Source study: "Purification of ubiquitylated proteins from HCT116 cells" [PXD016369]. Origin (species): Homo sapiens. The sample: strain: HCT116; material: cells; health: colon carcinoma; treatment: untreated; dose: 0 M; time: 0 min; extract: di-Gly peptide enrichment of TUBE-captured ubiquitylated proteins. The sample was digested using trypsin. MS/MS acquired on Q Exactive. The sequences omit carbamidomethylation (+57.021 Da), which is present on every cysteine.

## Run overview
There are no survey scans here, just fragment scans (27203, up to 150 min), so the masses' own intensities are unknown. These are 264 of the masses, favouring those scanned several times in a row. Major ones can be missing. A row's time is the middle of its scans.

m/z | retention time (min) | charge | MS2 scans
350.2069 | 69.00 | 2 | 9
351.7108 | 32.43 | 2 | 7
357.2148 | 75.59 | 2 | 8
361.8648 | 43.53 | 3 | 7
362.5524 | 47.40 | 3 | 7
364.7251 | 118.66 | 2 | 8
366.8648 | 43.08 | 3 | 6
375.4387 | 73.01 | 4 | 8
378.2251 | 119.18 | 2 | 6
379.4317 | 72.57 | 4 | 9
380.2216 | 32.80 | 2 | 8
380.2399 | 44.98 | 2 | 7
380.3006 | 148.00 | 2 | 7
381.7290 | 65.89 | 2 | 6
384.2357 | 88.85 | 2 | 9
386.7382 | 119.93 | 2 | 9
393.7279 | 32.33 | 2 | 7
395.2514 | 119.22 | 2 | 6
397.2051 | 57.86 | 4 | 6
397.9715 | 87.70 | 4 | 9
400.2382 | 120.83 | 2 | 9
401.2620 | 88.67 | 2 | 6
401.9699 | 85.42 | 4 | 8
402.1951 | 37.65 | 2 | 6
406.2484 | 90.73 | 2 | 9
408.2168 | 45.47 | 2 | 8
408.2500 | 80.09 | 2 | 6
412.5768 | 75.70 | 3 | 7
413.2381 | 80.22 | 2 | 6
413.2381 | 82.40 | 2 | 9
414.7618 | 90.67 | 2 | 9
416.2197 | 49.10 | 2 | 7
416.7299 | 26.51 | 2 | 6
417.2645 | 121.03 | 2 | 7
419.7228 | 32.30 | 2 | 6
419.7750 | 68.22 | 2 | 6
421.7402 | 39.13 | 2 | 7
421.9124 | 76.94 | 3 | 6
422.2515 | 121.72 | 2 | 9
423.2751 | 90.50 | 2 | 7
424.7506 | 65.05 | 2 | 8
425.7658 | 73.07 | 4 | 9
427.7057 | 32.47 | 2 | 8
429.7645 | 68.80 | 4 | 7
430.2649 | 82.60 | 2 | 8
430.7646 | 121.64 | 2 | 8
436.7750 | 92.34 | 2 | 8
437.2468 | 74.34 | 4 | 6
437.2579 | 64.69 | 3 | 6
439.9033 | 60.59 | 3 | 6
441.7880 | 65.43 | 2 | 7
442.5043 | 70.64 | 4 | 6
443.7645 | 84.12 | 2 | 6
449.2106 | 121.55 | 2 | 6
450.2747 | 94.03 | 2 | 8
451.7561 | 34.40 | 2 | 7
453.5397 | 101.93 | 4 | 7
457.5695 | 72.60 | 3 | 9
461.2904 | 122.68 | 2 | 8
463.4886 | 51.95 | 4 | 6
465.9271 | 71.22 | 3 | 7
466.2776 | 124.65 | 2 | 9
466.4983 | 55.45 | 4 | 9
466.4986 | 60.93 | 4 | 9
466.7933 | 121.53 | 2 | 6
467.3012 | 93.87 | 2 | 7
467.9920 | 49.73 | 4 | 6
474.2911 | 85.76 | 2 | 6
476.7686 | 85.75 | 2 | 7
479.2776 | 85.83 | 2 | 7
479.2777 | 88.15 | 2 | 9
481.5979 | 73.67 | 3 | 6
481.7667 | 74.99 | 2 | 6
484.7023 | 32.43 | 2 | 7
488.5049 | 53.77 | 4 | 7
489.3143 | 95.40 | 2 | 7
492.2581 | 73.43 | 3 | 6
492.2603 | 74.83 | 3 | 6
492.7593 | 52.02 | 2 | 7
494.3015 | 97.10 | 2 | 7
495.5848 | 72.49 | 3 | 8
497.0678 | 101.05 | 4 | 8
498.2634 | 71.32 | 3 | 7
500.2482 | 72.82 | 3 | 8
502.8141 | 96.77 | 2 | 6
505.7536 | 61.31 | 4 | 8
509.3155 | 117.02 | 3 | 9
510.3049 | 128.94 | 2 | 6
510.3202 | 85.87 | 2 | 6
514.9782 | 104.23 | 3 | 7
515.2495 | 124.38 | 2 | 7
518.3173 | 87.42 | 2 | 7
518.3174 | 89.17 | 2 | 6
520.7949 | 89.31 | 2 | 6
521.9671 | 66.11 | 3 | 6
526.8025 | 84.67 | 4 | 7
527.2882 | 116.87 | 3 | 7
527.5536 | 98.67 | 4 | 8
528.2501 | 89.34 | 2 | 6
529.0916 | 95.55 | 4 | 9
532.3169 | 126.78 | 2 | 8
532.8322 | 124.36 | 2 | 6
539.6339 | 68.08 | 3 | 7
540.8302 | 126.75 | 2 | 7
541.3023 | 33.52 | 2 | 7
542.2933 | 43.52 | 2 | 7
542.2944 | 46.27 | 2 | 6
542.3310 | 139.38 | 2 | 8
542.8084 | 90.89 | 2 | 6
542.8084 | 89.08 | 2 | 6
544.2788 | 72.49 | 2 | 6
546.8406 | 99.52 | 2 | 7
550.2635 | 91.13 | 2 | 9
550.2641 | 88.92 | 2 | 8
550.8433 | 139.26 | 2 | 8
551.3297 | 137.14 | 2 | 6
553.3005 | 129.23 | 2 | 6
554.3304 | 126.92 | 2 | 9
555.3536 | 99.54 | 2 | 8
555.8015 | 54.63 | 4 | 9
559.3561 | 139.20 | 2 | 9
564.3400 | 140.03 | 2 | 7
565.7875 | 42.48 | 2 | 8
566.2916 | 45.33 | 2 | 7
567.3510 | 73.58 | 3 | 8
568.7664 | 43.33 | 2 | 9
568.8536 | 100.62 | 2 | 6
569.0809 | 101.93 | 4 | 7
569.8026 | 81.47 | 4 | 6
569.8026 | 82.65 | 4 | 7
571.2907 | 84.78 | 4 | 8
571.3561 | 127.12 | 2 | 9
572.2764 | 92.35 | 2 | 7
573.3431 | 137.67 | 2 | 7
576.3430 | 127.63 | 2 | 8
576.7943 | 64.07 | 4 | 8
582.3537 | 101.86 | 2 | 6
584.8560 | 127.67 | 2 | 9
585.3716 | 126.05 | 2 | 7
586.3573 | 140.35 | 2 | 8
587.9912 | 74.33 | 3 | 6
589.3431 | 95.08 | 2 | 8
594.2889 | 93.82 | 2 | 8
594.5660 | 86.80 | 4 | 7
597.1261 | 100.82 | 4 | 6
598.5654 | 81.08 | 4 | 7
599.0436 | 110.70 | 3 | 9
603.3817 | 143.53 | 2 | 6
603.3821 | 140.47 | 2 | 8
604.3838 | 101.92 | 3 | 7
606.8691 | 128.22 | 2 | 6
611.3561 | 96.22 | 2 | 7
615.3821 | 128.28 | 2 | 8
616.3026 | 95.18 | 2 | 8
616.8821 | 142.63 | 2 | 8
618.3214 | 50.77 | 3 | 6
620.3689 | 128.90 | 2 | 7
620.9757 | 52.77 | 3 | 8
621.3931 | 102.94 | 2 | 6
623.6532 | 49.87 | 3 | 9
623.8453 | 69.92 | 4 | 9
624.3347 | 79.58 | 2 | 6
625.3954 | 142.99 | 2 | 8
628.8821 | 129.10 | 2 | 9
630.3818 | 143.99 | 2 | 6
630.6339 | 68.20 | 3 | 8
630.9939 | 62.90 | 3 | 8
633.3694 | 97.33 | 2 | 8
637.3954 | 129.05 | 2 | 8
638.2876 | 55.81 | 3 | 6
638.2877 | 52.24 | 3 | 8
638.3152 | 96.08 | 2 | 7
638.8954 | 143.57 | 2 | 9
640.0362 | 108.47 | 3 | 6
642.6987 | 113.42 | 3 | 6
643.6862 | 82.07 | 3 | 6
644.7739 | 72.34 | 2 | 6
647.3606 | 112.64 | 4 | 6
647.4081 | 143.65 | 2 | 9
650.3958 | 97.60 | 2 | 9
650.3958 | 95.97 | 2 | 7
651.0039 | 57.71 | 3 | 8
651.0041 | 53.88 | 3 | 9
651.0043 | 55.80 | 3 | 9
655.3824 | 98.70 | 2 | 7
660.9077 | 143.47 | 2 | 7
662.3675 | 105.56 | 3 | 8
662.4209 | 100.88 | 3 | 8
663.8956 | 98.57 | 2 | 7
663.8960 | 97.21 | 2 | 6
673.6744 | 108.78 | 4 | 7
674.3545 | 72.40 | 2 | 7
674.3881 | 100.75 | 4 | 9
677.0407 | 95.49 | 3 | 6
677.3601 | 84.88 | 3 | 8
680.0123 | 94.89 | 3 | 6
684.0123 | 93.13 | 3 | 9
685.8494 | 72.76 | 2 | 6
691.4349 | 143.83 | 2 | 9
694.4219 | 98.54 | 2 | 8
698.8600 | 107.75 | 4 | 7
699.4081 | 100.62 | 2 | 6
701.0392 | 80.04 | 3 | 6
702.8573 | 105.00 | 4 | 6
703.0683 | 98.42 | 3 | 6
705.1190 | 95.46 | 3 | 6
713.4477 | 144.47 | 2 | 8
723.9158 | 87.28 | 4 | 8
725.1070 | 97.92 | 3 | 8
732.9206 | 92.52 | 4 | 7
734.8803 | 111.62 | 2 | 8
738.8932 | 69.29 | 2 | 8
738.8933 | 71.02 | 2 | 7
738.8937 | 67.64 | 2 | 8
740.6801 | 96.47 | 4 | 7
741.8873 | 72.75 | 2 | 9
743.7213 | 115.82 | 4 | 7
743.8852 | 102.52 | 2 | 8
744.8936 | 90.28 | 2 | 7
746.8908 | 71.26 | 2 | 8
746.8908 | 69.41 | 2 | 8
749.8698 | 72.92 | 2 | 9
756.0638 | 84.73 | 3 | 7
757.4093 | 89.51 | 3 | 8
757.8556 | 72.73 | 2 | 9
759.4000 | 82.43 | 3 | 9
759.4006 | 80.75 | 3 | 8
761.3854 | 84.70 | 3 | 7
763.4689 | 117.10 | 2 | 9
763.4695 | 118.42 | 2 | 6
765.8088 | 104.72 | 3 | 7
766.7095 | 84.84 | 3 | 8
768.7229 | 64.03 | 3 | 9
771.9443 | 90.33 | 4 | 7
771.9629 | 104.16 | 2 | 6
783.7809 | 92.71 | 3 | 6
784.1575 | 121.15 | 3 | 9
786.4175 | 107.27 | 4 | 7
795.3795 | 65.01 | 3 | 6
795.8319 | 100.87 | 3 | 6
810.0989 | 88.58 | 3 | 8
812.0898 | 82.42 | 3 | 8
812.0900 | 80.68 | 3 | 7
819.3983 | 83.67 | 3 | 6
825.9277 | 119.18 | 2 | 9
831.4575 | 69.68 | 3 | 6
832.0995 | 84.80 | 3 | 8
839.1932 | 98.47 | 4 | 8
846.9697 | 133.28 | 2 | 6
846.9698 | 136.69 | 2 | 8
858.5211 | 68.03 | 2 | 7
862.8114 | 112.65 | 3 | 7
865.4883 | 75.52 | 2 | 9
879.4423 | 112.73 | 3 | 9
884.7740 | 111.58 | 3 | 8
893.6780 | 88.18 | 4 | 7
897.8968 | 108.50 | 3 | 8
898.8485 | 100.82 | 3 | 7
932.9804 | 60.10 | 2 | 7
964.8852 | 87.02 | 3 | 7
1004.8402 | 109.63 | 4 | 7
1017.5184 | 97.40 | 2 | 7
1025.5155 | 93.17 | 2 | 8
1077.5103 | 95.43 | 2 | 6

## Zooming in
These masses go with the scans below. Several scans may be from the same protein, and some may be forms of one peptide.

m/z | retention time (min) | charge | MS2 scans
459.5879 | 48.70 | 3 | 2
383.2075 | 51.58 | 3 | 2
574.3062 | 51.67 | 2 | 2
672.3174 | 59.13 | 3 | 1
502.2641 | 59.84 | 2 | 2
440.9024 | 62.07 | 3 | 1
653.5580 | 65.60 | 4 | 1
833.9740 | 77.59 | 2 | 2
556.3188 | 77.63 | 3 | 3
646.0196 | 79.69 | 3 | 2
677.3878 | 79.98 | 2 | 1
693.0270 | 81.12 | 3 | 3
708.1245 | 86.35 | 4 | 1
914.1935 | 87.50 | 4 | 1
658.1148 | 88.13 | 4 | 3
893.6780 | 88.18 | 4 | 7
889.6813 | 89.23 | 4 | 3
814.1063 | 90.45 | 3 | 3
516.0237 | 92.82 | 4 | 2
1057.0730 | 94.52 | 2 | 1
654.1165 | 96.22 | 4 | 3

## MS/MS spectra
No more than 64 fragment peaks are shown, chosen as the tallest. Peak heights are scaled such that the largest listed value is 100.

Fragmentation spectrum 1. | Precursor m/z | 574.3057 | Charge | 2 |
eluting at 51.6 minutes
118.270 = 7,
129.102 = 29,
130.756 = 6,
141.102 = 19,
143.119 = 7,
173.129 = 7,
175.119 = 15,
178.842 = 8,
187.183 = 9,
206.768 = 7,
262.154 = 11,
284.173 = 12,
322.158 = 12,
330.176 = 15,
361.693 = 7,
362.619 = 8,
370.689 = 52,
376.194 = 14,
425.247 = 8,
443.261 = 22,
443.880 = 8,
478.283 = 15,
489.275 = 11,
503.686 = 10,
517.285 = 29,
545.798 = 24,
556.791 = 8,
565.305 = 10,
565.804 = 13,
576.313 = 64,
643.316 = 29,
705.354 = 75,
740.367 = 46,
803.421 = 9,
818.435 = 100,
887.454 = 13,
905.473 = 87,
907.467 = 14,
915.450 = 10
Best candidate: K(gg)SLESINSR (prob. 0.99)
Source protein: Large ribosomal subunit protein eL30 (RPL30, P62888)
Interpreted peaks: {"175.119": "y1", "262.154": "y2", "330.176": "b2", "376.194": "y3", "425.247": "b3-H2O", "443.261": "b3", "489.275": "y4", "565.305": "precursor-H2O^2+", "565.804": "precursor-H2O^2+ 13C", "576.313": "y5", "705.354": "y6", "818.435": "y7", "887.454": "y8-H2O", "905.473": "y8"}

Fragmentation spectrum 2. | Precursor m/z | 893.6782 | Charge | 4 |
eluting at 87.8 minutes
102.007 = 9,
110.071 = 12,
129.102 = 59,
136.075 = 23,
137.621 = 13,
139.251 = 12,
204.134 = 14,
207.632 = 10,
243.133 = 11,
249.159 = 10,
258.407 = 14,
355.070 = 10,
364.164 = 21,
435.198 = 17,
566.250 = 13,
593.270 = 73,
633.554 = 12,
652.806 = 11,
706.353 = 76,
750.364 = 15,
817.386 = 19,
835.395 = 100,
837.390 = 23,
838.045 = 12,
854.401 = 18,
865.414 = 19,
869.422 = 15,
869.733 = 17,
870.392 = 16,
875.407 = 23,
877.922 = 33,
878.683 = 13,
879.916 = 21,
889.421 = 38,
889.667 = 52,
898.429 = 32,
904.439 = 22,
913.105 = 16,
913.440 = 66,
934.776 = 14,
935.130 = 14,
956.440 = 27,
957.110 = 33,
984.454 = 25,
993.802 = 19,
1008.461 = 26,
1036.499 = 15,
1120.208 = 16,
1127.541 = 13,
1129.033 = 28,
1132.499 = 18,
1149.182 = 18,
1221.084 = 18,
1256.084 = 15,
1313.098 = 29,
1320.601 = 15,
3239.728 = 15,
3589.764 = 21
Best candidate: KSEIEYYAM(ox)LAK(gg)TGVHHYSGNNIELGTACGK (prob. 0.90)
Source protein: Large ribosomal subunit protein eL30 (RPL30, P62888)
Interpreted peaks: {"110.071": "imm H", "129.102": "y1-H2O", "136.075": "imm Y", "204.134": "y2", "243.133": "internal-EI", "364.164": "y3", "435.198": "y4", "566.250": "b9^2+", "593.270": "y6", "706.353": "y7", "750.364": "b6", "817.386": "y8-H2O", "835.395": "y8", "837.390": "b21^3+", "870.392": "y16-H2O^2+", "875.407": "b22^3+", "889.421": "precursor-NH3^4+", "889.667": "precursor-NH3^4+ 13C", "913.105": "b23^3+", "913.440": "b7", "984.454": "b8", "993.802": "b25^3+", "1036.499": "b17-NH3^2+", "1129.033": "y20^2+", "1221.084": "y22^2+", "1320.601": "y13"}

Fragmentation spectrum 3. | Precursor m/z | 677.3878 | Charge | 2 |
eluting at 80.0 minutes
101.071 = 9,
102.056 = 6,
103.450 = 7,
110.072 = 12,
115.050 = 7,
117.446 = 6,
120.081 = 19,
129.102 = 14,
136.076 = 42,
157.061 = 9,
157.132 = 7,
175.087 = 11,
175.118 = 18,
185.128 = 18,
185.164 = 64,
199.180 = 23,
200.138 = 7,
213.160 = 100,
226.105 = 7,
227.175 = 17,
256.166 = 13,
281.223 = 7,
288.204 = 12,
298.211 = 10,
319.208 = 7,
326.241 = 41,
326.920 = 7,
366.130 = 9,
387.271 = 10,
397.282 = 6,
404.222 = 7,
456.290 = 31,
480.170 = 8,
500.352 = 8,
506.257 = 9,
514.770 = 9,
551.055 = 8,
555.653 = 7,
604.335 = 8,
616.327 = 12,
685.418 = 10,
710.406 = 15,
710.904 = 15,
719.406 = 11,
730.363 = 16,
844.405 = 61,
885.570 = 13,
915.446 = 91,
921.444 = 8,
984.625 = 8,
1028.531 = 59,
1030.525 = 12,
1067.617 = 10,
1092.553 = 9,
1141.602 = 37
Best candidate: LVILANNCPALR (prob. 0.99)
Source protein: Large ribosomal subunit protein eL30 (RPL30, P62888)
Interpreted peaks: {"157.132": "internal-LA-CO", "175.118": "y1", "185.128": "internal-LA", "185.164": "a2", "199.180": "internal-IL-CO", "213.160": "b2", "227.175": "internal-IL", "288.204": "y2", "298.211": "internal-ILA", "326.241": "b3", "397.282": "internal-VILA", "456.290": "y4", "506.257": "y9-NH3^2+", "514.770": "y9^2+", "616.327": "y5", "730.363": "y6", "844.405": "y7", "915.446": "y8", "1028.531": "y9", "1141.602": "y10"}

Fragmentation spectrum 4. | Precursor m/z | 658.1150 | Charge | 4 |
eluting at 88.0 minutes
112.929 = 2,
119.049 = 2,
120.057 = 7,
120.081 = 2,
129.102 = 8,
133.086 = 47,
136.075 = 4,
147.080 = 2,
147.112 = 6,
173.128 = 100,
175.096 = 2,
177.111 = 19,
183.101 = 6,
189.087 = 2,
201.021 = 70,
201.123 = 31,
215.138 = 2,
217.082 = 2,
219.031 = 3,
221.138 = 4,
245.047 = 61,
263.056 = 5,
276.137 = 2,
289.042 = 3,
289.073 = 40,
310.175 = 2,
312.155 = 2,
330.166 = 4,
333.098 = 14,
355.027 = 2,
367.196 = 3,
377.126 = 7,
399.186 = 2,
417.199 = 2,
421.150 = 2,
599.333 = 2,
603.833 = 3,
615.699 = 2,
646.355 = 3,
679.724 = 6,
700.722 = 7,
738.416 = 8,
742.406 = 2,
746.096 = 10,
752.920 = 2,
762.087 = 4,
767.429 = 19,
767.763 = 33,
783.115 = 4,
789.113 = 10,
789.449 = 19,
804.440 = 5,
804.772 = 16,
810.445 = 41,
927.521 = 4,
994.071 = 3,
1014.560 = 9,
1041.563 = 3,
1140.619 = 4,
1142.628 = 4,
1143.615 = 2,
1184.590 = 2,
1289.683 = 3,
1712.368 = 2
Best candidate: SLESINSRLQLVM(ox)KSGKYVLGYK (prob. 0.99)
Source protein: Large ribosomal subunit protein eL30 (RPL30, P62888)
Interpreted peaks: {"129.102": "y1-H2O", "136.075": "imm Y", "147.080": "y2-NH3^2+", "147.112": "y1", "173.128": "a2", "201.123": "b2", "310.175": "y2", "312.155": "b3-H2O", "330.166": "b3", "367.196": "y3", "399.186": "b4-H2O", "417.199": "b4", "700.722": "y18^3+", "738.416": "y19^3+", "742.406": "y6", "767.429": "y20^3+", "767.763": "y20^3+ 13C", "810.445": "y21^3+", "927.521": "y8", "1014.560": "y9", "1041.563": "y18-H2O^2+", "1289.683": "y11"}

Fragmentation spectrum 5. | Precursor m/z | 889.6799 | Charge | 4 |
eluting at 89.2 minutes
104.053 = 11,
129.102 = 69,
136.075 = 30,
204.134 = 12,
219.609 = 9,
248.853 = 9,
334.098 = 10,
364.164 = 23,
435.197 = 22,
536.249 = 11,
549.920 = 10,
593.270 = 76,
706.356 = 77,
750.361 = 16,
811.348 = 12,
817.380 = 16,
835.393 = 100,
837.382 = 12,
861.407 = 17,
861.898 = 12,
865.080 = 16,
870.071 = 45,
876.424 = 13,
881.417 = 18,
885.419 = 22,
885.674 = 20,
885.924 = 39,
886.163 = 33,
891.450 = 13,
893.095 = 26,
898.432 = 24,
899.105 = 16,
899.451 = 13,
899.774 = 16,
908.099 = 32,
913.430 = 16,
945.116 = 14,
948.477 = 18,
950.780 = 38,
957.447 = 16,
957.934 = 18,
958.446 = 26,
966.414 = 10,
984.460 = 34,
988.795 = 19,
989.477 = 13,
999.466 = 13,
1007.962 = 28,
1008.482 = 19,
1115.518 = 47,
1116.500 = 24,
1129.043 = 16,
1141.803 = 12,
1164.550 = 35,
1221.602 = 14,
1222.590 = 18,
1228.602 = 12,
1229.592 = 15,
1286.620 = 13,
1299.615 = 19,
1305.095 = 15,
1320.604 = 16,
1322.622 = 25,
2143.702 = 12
Against scan 2, the neutral mass is about 15.99 Da lighter. Recurring here: that scan's y2, y3, y4, y6, y7, y8, y13 and y20^2+. Moved by the same mass, divided by the ion's charge: that scan's b22^3+ to 870.071.
Best candidate: KSEIEYYAMLAK(gg)TGVHHYSGNNIELGTACGK (prob. 0.99)
Source protein: Large ribosomal subunit protein eL30 (RPL30, P62888)
Interpreted peaks: {"104.053": "imm M", "129.102": "y1-H2O", "136.075": "imm Y", "204.134": "y2", "364.164": "y3", "435.197": "y4", "536.249": "y5", "593.270": "y6", "706.356": "y7", "750.361": "b6", "817.380": "y8-H2O", "835.393": "y8", "870.071": "b22^3+", "885.419": "precursor-NH3^4+", "885.674": "precursor-NH3^4+ 13C", "885.924": "precursor-NH3^4+ 13C2", "891.450": "b15-NH3^2+", "913.430": "b7", "948.477": "y9", "950.780": "b24^3+", "957.447": "y18^2+", "984.460": "b8", "999.466": "y19-NH3^2+", "1007.962": "y19^2+", "1115.518": "b9", "1129.043": "y20^2+", "1164.550": "y21^2+", "1228.602": "b10", "1286.620": "y23^2+", "1299.615": "b11", "1320.604": "y13"}

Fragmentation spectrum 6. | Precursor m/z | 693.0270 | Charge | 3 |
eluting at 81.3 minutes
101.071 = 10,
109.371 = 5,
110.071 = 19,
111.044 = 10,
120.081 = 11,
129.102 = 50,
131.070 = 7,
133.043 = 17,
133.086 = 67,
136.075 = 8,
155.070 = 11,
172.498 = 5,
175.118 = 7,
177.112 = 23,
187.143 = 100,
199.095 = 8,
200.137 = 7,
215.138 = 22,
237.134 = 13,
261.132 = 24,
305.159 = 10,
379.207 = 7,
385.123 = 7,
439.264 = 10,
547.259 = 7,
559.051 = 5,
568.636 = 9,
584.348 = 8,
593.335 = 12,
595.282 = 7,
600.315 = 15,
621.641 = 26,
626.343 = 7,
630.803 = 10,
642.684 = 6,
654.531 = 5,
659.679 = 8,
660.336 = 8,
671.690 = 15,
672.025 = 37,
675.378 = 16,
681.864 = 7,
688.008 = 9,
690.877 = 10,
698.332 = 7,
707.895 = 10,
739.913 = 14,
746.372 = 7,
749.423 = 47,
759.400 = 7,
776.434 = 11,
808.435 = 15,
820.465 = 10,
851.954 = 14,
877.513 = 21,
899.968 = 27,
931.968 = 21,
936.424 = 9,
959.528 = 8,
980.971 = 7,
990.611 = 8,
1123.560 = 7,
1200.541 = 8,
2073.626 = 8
Best candidate: TICSHVQNM(ox)IKGVTLGFR (prob. 0.99)
Source protein: Large ribosomal subunit protein uL6 (RPL9, P32969)
Interpreted peaks: {"101.071": "imm Q", "110.071": "imm H", "120.081": "imm F", "133.043": "imm C(cam)", "175.118": "y1", "187.143": "a2", "215.138": "b2", "237.134": "internal-HV", "305.159": "y2-NH3", "379.207": "y3", "439.264": "y8^2+", "593.335": "y5", "626.343": "y11^2+", "671.690": "precursor-CH4SO^3+", "675.378": "y6-NH3", "681.864": "y12-NH3^2+", "698.332": "b6", "739.913": "y13^2+", "749.423": "y7", "776.434": "y14-CH4SO^2+", "808.435": "y14^2+", "851.954": "y15^2+", "877.513": "y8", "899.968": "y16-CH4SO^2+", "931.968": "y16^2+", "990.611": "y9", "1200.541": "b10"}

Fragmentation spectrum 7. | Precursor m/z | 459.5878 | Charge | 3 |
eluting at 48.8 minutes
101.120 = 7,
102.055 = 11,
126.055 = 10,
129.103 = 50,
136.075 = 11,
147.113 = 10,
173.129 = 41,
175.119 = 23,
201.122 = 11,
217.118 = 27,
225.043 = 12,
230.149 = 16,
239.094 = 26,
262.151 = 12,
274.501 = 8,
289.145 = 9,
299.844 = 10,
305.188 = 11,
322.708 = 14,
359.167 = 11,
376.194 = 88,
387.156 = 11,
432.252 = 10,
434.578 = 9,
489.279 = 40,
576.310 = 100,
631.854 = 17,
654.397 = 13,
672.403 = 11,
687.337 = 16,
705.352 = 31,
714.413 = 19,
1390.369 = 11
Against scan 1, this peptide measures about 229.14 Da heavier. The peaks in common include that scan's y1, y2, y3, y4, y5 and y6. Shifted by that mass: scan 1's b3 to 672.403 (b5 here).
Best candidate: TKK(gg)SLESINSR (prob. 0.90); else TK(gg)KSLESINSR (prob. 0.05)
Source protein: Large ribosomal subunit protein eL30 (RPL30, P62888)
Interpreted peaks (best match): {"102.055": "imm E", "173.129": "internal-SL-CO", "175.119": "y1", "201.122": "internal-SL", "230.149": "b2", "262.151": "y2", "359.167": "y3-NH3", "376.194": "y3", "489.279": "y4", "576.310": "y5", "654.397": "b5-H2O", "672.403": "b5", "687.337": "y6-H2O", "705.352": "y6"}

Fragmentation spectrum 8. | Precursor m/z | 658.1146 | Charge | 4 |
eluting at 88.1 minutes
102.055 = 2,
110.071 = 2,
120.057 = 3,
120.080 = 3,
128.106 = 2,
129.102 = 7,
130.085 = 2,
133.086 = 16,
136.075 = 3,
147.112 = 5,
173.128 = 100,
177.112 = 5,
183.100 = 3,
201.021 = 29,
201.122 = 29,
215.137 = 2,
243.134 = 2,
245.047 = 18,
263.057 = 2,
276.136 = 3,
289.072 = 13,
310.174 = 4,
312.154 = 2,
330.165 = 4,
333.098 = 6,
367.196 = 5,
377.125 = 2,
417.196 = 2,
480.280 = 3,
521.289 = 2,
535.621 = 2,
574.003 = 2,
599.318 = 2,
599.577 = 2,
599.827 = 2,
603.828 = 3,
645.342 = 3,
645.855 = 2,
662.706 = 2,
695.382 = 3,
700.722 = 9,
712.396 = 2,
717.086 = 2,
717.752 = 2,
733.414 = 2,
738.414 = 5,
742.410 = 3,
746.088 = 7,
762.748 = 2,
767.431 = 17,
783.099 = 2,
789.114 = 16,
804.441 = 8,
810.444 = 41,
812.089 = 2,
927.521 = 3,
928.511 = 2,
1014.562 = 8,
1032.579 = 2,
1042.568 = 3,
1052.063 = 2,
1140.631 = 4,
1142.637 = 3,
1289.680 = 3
The same precursor as scan 4 and at about the same time. The peaks in common include scan 4's y6, y8, y9, y11, y18^3+, y19^3+, y20^3+ and y21^3+.
Best candidate: SLESINSRLQLVM(ox)KSGKYVLGYK (prob. 0.99)
Source protein: Large ribosomal subunit protein eL30 (RPL30, P62888)
Interpreted peaks: {"102.055": "imm E", "129.102": "y1-H2O", "130.085": "y1-NH3", "136.075": "imm Y", "147.112": "y1", "173.128": "a2", "201.122": "b2", "215.137": "internal-LE-CO", "243.134": "internal-LE", "276.136": "internal-M(ox)K", "310.174": "y2", "312.154": "b3-H2O", "330.165": "b3", "367.196": "y3", "417.196": "b4", "480.280": "y4", "645.342": "y11^2+", "662.706": "y17^3+", "700.722": "y18^3+", "738.414": "y19^3+", "742.410": "y6", "767.431": "y20^3+", "810.444": "y21^3+", "927.521": "y8", "1014.562": "y9", "1142.637": "y10", "1289.680": "y11"}

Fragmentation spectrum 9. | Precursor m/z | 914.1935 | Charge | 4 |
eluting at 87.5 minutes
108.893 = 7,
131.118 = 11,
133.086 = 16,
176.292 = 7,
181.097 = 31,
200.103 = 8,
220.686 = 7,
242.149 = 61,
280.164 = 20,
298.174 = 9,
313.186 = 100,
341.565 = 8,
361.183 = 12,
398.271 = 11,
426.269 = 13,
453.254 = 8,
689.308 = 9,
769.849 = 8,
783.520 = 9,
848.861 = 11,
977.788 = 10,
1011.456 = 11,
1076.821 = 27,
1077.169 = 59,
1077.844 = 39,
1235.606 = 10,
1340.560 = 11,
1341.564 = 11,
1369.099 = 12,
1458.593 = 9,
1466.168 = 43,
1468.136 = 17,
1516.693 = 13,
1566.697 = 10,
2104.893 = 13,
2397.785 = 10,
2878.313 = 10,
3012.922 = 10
Best candidate: IQALPTVPVTEEHVGSGLECPVCK(gg)DDYALGER (prob. 0.60)
Source protein: E3 ubiquitin-protein ligase RNF126 (RNF126, Q9BV68), if the peptide is right
Interpreted peaks: {"181.097": "y3^2+", "200.103": "internal-QA", "242.149": "b2", "280.164": "internal-PTV-H2O", "298.174": "internal-PTV", "313.186": "b3", "361.183": "y3", "426.269": "b4", "848.861": "y13^2+", "977.788": "y25^3+", "1076.821": "y28^3+", "1466.168": "y25^2+"}

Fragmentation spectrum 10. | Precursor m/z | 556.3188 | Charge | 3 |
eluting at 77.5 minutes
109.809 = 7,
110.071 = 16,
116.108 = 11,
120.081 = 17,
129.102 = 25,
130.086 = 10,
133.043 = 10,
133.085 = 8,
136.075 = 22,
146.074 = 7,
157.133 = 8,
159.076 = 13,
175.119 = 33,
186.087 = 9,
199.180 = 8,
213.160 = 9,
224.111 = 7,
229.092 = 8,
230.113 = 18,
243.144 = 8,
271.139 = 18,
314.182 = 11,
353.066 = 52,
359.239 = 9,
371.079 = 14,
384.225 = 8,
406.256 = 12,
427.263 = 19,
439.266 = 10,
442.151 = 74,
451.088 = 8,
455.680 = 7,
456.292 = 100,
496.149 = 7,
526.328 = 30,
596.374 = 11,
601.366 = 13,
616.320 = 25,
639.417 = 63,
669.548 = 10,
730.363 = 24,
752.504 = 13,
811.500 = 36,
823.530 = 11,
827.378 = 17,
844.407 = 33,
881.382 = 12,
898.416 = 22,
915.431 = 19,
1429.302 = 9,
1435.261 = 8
Relative to scan 3, this peptide measures about 313.17 Da heavier. Recurring here: scan 3's y1, y4, y5, y6 and y7. Moved by the same mass: that scan's b2 to 526.328 (b4 here), b3 to 639.417 (b5 here).
Best candidate: AK(gg)LVILANNCPALR (prob. 0.99)
Source protein: Large ribosomal subunit protein eL30 (RPL30, P62888)
Interpreted peaks: {"133.043": "imm C(cam)", "175.119": "y1", "186.087": "internal-AN", "213.160": "internal-LV", "229.092": "internal-NN", "314.182": "b2", "359.239": "y3", "427.263": "b3", "439.266": "y4-NH3", "456.292": "y4", "526.328": "b4", "616.320": "y5", "639.417": "b5", "730.363": "y6", "752.504": "b6", "823.530": "b7", "827.378": "y7-NH3", "844.407": "y7", "898.416": "y8-NH3"}

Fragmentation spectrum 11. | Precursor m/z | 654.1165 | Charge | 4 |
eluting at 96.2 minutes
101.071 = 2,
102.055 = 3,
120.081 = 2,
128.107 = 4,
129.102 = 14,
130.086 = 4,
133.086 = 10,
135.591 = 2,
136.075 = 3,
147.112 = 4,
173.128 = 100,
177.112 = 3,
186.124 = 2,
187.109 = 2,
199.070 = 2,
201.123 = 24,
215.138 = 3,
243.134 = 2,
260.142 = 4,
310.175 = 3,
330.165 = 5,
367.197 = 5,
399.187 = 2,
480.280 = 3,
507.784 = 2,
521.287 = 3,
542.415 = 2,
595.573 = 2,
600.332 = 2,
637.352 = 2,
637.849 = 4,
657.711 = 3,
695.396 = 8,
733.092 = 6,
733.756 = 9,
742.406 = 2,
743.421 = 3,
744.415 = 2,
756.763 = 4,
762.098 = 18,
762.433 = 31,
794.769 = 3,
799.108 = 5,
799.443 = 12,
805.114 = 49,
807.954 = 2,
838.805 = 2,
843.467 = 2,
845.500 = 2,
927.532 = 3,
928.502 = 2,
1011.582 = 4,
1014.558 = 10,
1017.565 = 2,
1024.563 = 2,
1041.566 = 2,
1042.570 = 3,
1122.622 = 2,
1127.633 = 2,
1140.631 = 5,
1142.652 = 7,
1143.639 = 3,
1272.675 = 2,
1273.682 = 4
Relative to scan 8, the neutral mass is about 15.99 Da lighter. The peaks in common include that scan's y1, y2, y3, y4, y6, y8, y9 and y10. Moved by the same mass, divided by the ion's charge: that scan's y11 to 1273.682, y11^2+ to 637.352, y18^3+ to 695.396, y19^3+ to 733.092, y20^3+ to 762.098.
Best candidate: SLESINSRLQLVMKSGKYVLGYK (prob. 0.99)
Source protein: Large ribosomal subunit protein eL30 (RPL30, P62888)
Interpreted peaks: {"101.071": "imm Q", "102.055": "imm E", "129.102": "y1-H2O", "130.086": "y1-NH3", "136.075": "imm Y", "147.112": "y1", "173.128": "a2", "186.124": "internal-GK", "201.123": "b2", "215.138": "internal-LE-CO", "243.134": "internal-LE", "260.142": "internal-MK", "310.175": "y2", "330.165": "b3", "367.197": "y3", "399.187": "b4-H2O", "480.280": "y4", "507.784": "y9^2+", "637.352": "y11^2+", "637.849": "y11^2+ 13C", "695.396": "y18^3+", "733.092": "y19^3+", "742.406": "y6", "743.421": "y13^2+", "762.098": "y20^3+", "762.433": "y20^3+ 13C", "805.114": "y21^3+", "927.532": "y8", "1014.558": "y9", "1142.652": "y10", "1143.639": "b21-H2O^2+", "1273.682": "y11"}

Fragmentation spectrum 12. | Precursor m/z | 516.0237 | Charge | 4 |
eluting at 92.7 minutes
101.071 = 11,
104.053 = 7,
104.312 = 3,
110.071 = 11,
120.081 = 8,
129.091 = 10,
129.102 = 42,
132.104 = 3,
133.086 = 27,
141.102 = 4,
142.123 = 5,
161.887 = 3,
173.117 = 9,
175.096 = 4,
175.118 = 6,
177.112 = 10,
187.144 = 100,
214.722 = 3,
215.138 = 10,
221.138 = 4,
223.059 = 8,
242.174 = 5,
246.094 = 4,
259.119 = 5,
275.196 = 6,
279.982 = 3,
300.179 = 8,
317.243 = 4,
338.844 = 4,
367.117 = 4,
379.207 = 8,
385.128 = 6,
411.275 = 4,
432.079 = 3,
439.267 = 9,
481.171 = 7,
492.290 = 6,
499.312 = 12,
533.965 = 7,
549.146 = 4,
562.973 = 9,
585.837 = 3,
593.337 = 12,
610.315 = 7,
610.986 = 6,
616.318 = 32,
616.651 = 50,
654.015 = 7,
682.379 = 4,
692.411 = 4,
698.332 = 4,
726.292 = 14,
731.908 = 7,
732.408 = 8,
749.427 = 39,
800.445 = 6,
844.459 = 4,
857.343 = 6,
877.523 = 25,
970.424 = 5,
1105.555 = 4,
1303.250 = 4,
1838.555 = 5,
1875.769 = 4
Against scan 6, the neutral mass is about 15.99 Da lighter. Recurring here: scan 6's b2, b6, y1, y3, y5, y7, y8 and y8^2+. Shifted by that mass, divided by the ion's charge: scan 6's y13^2+ to 731.908, y14^2+ to 800.445.
Best candidate: TICSHVQNMIKGVTLGFR (prob. 0.99)
Source protein: Large ribosomal subunit protein uL6 (RPL9, P32969)
Interpreted peaks: {"101.071": "imm Q", "104.053": "imm M", "110.071": "imm H", "120.081": "imm F", "175.118": "y1", "187.144": "a2", "215.138": "b2", "367.117": "internal-CSH-H2O", "379.207": "y3", "385.128": "internal-CSH", "439.267": "y8^2+", "492.290": "y4", "533.965": "y14^3+", "562.973": "y15^3+", "593.337": "y5", "616.318": "y16^3+", "616.651": "y16^3+ 13C", "654.015": "y17^3+", "682.379": "y12^2+", "692.411": "y6", "698.332": "b6", "731.908": "y13^2+", "732.408": "y7-NH3", "749.427": "y7", "800.445": "y14^2+", "877.523": "y8"}

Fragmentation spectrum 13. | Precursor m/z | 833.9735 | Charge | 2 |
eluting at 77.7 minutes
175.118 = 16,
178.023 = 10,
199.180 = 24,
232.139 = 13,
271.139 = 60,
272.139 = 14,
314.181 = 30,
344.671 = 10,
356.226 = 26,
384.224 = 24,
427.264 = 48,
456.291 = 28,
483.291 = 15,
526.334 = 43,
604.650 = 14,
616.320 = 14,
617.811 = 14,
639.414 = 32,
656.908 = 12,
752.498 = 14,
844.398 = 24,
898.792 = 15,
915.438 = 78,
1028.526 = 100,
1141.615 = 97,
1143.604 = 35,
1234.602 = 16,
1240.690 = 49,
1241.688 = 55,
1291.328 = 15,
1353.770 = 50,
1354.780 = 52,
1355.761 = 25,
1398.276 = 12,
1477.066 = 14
Same neutral mass as scan 10, in a different charge state and at about the same time. Shared peaks include that scan's b3, b4, b5, b6, y1, y4, y5 and y7.
Best candidate: AK(gg)LVILANNCPALR (prob. 0.99)
Source protein: Large ribosomal subunit protein eL30 (RPL30, P62888)
Interpreted peaks: {"175.118": "y1", "314.181": "b2", "356.226": "internal-K(gg)L", "427.264": "b3", "456.291": "y4", "526.334": "b4", "616.320": "y5", "639.414": "b5", "752.498": "b6", "844.398": "y7", "915.438": "y8", "1028.526": "y9", "1141.615": "y10", "1240.690": "y11", "1241.688": "y11 13C", "1353.770": "y12", "1354.780": "y12 13C"}

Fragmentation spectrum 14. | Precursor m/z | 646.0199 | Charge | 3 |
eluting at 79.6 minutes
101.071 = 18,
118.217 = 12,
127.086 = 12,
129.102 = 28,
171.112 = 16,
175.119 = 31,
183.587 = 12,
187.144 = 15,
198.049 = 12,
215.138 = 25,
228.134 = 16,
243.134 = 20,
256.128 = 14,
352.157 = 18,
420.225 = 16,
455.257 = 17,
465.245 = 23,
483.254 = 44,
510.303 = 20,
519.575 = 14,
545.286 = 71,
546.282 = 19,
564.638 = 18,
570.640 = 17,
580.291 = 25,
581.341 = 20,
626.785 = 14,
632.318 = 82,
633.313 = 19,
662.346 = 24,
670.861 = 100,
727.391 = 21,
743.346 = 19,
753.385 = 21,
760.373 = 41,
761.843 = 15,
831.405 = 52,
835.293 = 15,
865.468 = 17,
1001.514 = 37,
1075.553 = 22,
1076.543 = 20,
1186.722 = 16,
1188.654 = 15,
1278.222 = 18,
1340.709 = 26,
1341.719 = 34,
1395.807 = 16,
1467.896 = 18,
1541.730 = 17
Best candidate: LGGPSALPK(gg)GLAQSPLCR (prob. 0.99)
Source protein: Leucine-rich repeat-containing protein 58 (LRRC58, Q96CX6)
Interpreted peaks: {"101.071": "imm Q", "171.112": "b2", "175.119": "y1", "228.134": "b3", "256.128": "internal-PSA", "455.257": "a6", "465.245": "b6-H2O", "483.254": "b6", "510.303": "internal-LPK(gg)G", "545.286": "y4", "581.341": "internal-PK(gg)GLA", "632.318": "y5", "662.346": "y11-NH3^2+", "670.861": "y11^2+", "727.391": "y12^2+", "743.346": "y6-NH3", "760.373": "y6", "831.405": "y7", "1001.514": "y9", "1340.709": "y11", "1341.719": "y11 13C"}

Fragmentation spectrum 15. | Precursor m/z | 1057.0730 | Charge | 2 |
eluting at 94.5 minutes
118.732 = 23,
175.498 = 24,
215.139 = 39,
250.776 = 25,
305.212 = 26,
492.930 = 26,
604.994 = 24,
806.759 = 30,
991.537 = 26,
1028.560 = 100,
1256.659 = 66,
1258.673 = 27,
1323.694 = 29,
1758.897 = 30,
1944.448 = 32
Best candidate: TILSNQTVDIPENVDITLK (prob. 0.60)
Source protein: Large ribosomal subunit protein uL6 (RPL9, P32969), if the peptide is right
Interpreted peaks: {"215.139": "b2", "1028.560": "y9", "1256.659": "y11"}

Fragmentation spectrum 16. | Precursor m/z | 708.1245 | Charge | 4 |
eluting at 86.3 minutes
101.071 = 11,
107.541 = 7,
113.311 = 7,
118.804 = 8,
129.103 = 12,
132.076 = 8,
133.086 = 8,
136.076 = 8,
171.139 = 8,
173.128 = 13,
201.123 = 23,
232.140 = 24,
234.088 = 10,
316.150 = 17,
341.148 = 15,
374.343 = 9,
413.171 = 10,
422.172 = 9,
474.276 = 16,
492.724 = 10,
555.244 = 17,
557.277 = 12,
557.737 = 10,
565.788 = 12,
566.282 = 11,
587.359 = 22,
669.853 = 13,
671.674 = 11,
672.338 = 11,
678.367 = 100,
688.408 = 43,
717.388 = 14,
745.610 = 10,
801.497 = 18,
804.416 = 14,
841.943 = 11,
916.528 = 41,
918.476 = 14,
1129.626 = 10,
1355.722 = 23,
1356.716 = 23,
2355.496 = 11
Best candidate: M(ox)K(gg)TILSNQTVDIPENVDITLK(gg)GR (prob. 0.80)
Source protein: Large ribosomal subunit protein uL6 (RPL9, P32969), if the peptide is right
Interpreted peaks: {"101.071": "imm Q", "173.128": "internal-LS-CO", "201.123": "internal-LS", "232.140": "y2", "316.150": "internal-TVD", "474.276": "y3", "565.788": "b9-NH3^2+", "587.359": "y4", "669.853": "y11-NH3^2+", "672.338": "b11-H2O^2+", "678.367": "y11^2+", "688.408": "y5", "717.388": "b5", "801.497": "y6", "804.416": "b6", "841.943": "y14^2+", "916.528": "y7", "918.476": "b7", "1129.626": "y9", "1355.722": "y11", "1356.716": "y11 13C"}

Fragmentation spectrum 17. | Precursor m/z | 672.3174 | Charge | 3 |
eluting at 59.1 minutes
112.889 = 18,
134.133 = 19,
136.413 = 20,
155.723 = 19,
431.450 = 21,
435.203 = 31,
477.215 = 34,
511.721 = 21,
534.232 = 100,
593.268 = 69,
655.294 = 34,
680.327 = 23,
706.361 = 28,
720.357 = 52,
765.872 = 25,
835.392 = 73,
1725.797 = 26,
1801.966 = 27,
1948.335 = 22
Relative to scan 5, the neutral mass is about 1540.76 Da lighter. The peaks in common include scan 5's y4, y6, y7 and y8.
Best candidate: TGVHHYSGNNIELGTACGK (prob. 0.90)
Source protein: Large ribosomal subunit protein eL30 (RPL30, P62888)
Interpreted peaks: {"435.203": "y4", "477.215": "b9^2+", "534.232": "b10^2+", "593.268": "y6", "655.294": "b12^2+", "706.361": "y7", "835.392": "y8"}

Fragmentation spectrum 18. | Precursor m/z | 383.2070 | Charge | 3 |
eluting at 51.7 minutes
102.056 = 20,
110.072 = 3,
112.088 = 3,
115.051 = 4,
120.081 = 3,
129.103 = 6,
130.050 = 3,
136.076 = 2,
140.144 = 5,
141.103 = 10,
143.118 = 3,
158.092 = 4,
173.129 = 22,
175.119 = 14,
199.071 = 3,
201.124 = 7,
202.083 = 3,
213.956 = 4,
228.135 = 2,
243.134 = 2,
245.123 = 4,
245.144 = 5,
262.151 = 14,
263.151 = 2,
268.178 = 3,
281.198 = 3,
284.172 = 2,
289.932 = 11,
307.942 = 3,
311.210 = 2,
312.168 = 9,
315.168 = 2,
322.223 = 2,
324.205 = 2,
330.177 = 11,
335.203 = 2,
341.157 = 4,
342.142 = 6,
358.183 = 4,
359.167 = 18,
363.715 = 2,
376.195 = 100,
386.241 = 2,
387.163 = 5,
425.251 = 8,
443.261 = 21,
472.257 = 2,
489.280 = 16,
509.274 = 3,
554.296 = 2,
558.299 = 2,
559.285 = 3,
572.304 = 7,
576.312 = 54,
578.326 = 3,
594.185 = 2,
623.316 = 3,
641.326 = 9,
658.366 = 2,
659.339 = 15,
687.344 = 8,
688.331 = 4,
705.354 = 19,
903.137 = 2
The same neutral mass as scan 1, in a different charge state and at about the same time. Shared peaks include that scan's b2, b3, y1, y2, y3, y4, y5 and y6.
Best candidate: K(gg)SLESINSR (prob. 0.99)
Source protein: Large ribosomal subunit protein eL30 (RPL30, P62888)
Interpreted peaks: {"102.056": "imm E", "112.088": "imm R-NH3", "158.092": "y1-NH3", "173.129": "internal-SL-CO", "175.119": "y1", "201.124": "internal-SL", "202.083": "internal-NS", "228.135": "internal-IN", "243.134": "internal-LE", "245.123": "y2-NH3", "245.144": "y4^2+", "262.151": "y2", "312.168": "b2-H2O", "315.168": "internal-SIN", "330.177": "b2", "358.183": "y3-H2O", "359.167": "y3-NH3", "376.195": "y3", "425.251": "b3-H2O", "443.261": "b3", "472.257": "y4-NH3", "489.280": "y4", "554.296": "b4-H2O", "558.299": "y5-H2O", "559.285": "y5-NH3", "572.304": "b4", "576.312": "y5", "641.326": "b5-H2O", "659.339": "b5", "687.344": "y6-H2O", "688.331": "y6-NH3", "705.354": "y6"}

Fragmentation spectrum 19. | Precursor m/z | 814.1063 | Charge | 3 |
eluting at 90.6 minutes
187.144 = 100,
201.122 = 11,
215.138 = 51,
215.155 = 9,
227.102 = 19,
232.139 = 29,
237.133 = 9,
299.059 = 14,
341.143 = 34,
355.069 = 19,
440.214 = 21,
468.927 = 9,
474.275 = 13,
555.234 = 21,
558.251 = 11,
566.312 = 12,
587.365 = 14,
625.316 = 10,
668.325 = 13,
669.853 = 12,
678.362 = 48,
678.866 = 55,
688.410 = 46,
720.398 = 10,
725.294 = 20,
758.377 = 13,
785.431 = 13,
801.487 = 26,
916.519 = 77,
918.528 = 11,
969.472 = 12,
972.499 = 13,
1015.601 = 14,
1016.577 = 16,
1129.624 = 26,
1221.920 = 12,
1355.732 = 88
Best candidate: TILSNQTVDIPENVDITLK(gg)GR (prob. 0.99)
Source protein: Large ribosomal subunit protein uL6 (RPL9, P32969)
Interpreted peaks: {"187.144": "a2", "201.122": "internal-LS", "215.138": "b2", "227.102": "internal-PE", "232.139": "y2", "341.143": "internal-PEN", "440.214": "internal-PENV", "474.275": "y3", "587.365": "y4", "668.325": "internal-PENVDI", "669.853": "y11-NH3^2+", "678.362": "y11^2+", "678.866": "y11^2+ 13C", "688.410": "y5", "801.487": "y6", "916.519": "y7", "972.499": "b9", "1015.601": "y8", "1129.624": "y9", "1355.732": "y11"}

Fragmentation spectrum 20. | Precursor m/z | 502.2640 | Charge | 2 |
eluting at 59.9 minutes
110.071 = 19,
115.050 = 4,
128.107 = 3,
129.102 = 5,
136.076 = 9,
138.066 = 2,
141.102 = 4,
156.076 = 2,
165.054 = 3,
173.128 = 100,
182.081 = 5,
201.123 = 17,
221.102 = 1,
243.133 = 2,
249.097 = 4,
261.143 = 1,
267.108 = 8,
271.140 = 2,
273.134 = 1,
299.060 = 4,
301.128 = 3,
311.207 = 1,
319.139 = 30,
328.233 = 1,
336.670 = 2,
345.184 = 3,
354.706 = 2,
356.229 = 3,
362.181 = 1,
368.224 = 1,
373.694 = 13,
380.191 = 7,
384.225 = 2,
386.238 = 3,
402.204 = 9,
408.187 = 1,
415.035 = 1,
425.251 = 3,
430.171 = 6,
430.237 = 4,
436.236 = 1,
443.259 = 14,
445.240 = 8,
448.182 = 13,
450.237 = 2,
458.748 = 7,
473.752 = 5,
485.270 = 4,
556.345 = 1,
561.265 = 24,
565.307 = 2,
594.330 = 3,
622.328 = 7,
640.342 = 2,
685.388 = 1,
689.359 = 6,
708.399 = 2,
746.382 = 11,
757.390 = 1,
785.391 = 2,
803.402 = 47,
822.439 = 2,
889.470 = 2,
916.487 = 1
Best candidate: SLK(gg)LEHY (prob. 0.99)
Source protein: CD151 antigen (CD151, P48509)
Interpreted peaks: {"110.071": "imm H", "136.076": "imm Y", "173.128": "a2", "182.081": "y1", "201.123": "b2", "243.133": "internal-LE", "249.097": "internal-EH-H2O", "267.108": "internal-EH", "301.128": "y2-H2O", "319.139": "y2", "328.233": "internal-LK(gg)-CO", "356.229": "internal-LK(gg)", "362.181": "internal-LEH-H2O", "380.191": "internal-LEH", "402.204": "y5^2+", "425.251": "b3-H2O", "430.171": "y3-H2O", "443.259": "b3", "448.182": "y3", "450.237": "y6-NH3^2+", "458.748": "y6^2+", "485.270": "internal-K(gg)LE", "556.345": "b4", "561.265": "y4", "622.328": "internal-K(gg)LEH", "685.388": "b5", "785.391": "y5-H2O", "803.402": "y5", "822.439": "b6", "916.487": "y6"}

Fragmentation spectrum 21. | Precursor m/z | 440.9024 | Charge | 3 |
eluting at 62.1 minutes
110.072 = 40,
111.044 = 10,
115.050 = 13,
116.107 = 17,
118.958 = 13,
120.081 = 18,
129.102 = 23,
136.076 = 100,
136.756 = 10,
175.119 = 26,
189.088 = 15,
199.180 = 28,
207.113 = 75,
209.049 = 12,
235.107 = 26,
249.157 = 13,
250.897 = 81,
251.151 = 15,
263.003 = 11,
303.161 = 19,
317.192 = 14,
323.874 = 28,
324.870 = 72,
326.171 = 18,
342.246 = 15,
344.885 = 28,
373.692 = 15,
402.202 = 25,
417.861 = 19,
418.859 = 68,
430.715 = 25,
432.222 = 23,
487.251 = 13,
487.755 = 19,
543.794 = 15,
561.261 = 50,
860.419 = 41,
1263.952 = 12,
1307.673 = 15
Best candidate: AYLLGK(gg)EDAAR (prob. 0.99)
Source protein: Sequestosome-1 (SQSTM1, Q13501)
Interpreted peaks: {"136.076": "imm Y", "175.119": "y1", "207.113": "a2", "235.107": "b2", "317.192": "y3", "402.202": "y6^2+", "430.715": "y7^2+", "432.222": "y4", "487.251": "y8^2+", "543.794": "y9^2+", "561.261": "y5", "860.419": "y7"}

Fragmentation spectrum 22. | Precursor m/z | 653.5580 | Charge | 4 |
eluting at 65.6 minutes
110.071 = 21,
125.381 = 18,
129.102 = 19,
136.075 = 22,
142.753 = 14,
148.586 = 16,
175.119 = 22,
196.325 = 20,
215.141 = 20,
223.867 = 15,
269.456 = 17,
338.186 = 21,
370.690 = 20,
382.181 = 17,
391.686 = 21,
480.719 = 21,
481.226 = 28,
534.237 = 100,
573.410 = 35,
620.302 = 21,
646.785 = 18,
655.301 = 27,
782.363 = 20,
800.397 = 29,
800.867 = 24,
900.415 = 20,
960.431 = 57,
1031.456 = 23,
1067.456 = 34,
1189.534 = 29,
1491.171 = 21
Relative to scan 17, this peptide measures about 596.27 Da heavier. Recurring here: that scan's b10^2+ and b12^2+. Moved by the same mass: scan 17's y4 to 1031.456 (y7 here), y6 to 1189.534 (y9 here).
Best candidate: TGVHHYSGNNIELGTACGK(gg)YYR (prob. 0.90)
Source protein: Large ribosomal subunit protein eL30 (RPL30, P62888)
Interpreted peaks: {"110.071": "imm H", "136.075": "imm Y", "175.119": "y1", "338.186": "y2", "391.686": "b7^2+", "480.719": "y6^2+", "534.237": "b10^2+", "646.785": "b12-NH3^2+", "655.301": "b12^2+", "782.363": "b7", "800.397": "y5", "960.431": "y6", "1031.456": "y7", "1067.456": "b10", "1189.534": "y9"}

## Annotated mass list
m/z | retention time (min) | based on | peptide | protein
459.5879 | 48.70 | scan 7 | TKK(gg)SLESINSR (site uncertain) | RPL30
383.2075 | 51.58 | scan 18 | K(gg)SLESINSR | RPL30
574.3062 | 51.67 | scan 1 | K(gg)SLESINSR | RPL30
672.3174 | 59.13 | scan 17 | TGVHHYSGNNIELGTACGK | RPL30
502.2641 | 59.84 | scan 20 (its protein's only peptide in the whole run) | SLK(gg)LEHY | CD151 (rests on one peptide)
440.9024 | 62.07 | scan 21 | AYLLGK(gg)EDAAR | SQSTM1
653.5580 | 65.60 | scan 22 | TGVHHYSGNNIELGTACGK(gg)YYR | RPL30
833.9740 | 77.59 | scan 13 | AK(gg)LVILANNCPALR | RPL30
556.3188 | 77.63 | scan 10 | AK(gg)LVILANNCPALR | RPL30
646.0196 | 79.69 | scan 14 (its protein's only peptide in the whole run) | LGGPSALPK(gg)GLAQSPLCR | LRRC58 (rests on one peptide)
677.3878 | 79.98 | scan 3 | LVILANNCPALR | RPL30
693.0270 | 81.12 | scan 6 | TICSHVQNM(ox)IKGVTLGFR | RPL9
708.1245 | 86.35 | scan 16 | M(ox)K(gg)TILSNQTVDIPENVDITLK(gg)GR (uncertain) | RPL9, if the peptide is right
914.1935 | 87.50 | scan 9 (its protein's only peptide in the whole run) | IQALPTVPVTEEHVGSGLECPVCK(gg)DDYALGER (uncertain) | RNF126, if the peptide is right (rests on one peptide)
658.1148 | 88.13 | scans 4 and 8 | SLESINSRLQLVM(ox)KSGKYVLGYK | RPL30
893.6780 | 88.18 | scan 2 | KSEIEYYAM(ox)LAK(gg)TGVHHYSGNNIELGTACGK | RPL30
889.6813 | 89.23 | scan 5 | KSEIEYYAMLAK(gg)TGVHHYSGNNIELGTACGK | RPL30
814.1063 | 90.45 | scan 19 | TILSNQTVDIPENVDITLK(gg)GR | RPL9
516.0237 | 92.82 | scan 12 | TICSHVQNMIKGVTLGFR | RPL9
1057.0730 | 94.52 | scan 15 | TILSNQTVDIPENVDITLK (uncertain) | RPL9, if the peptide is right
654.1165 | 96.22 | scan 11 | SLESINSRLQLVMKSGKYVLGYK | RPL30

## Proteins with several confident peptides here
- Scans 1, 2, 3, 4, 5, 7, 8, 10, 11, 13, 17, 18 and 22: 8 peptides of Large ribosomal subunit protein eL30 (RPL30, P62888). These scans cover residues 7-32 and 43-90 of its 115 residues.
- Scans 6, 12 and 19: 2 peptides of Large ribosomal subunit protein uL6 (RPL9, P32969). These scans cover residues 3-23 and 72-89 of its 192 residues. Scans 15 and 16 may belong here too.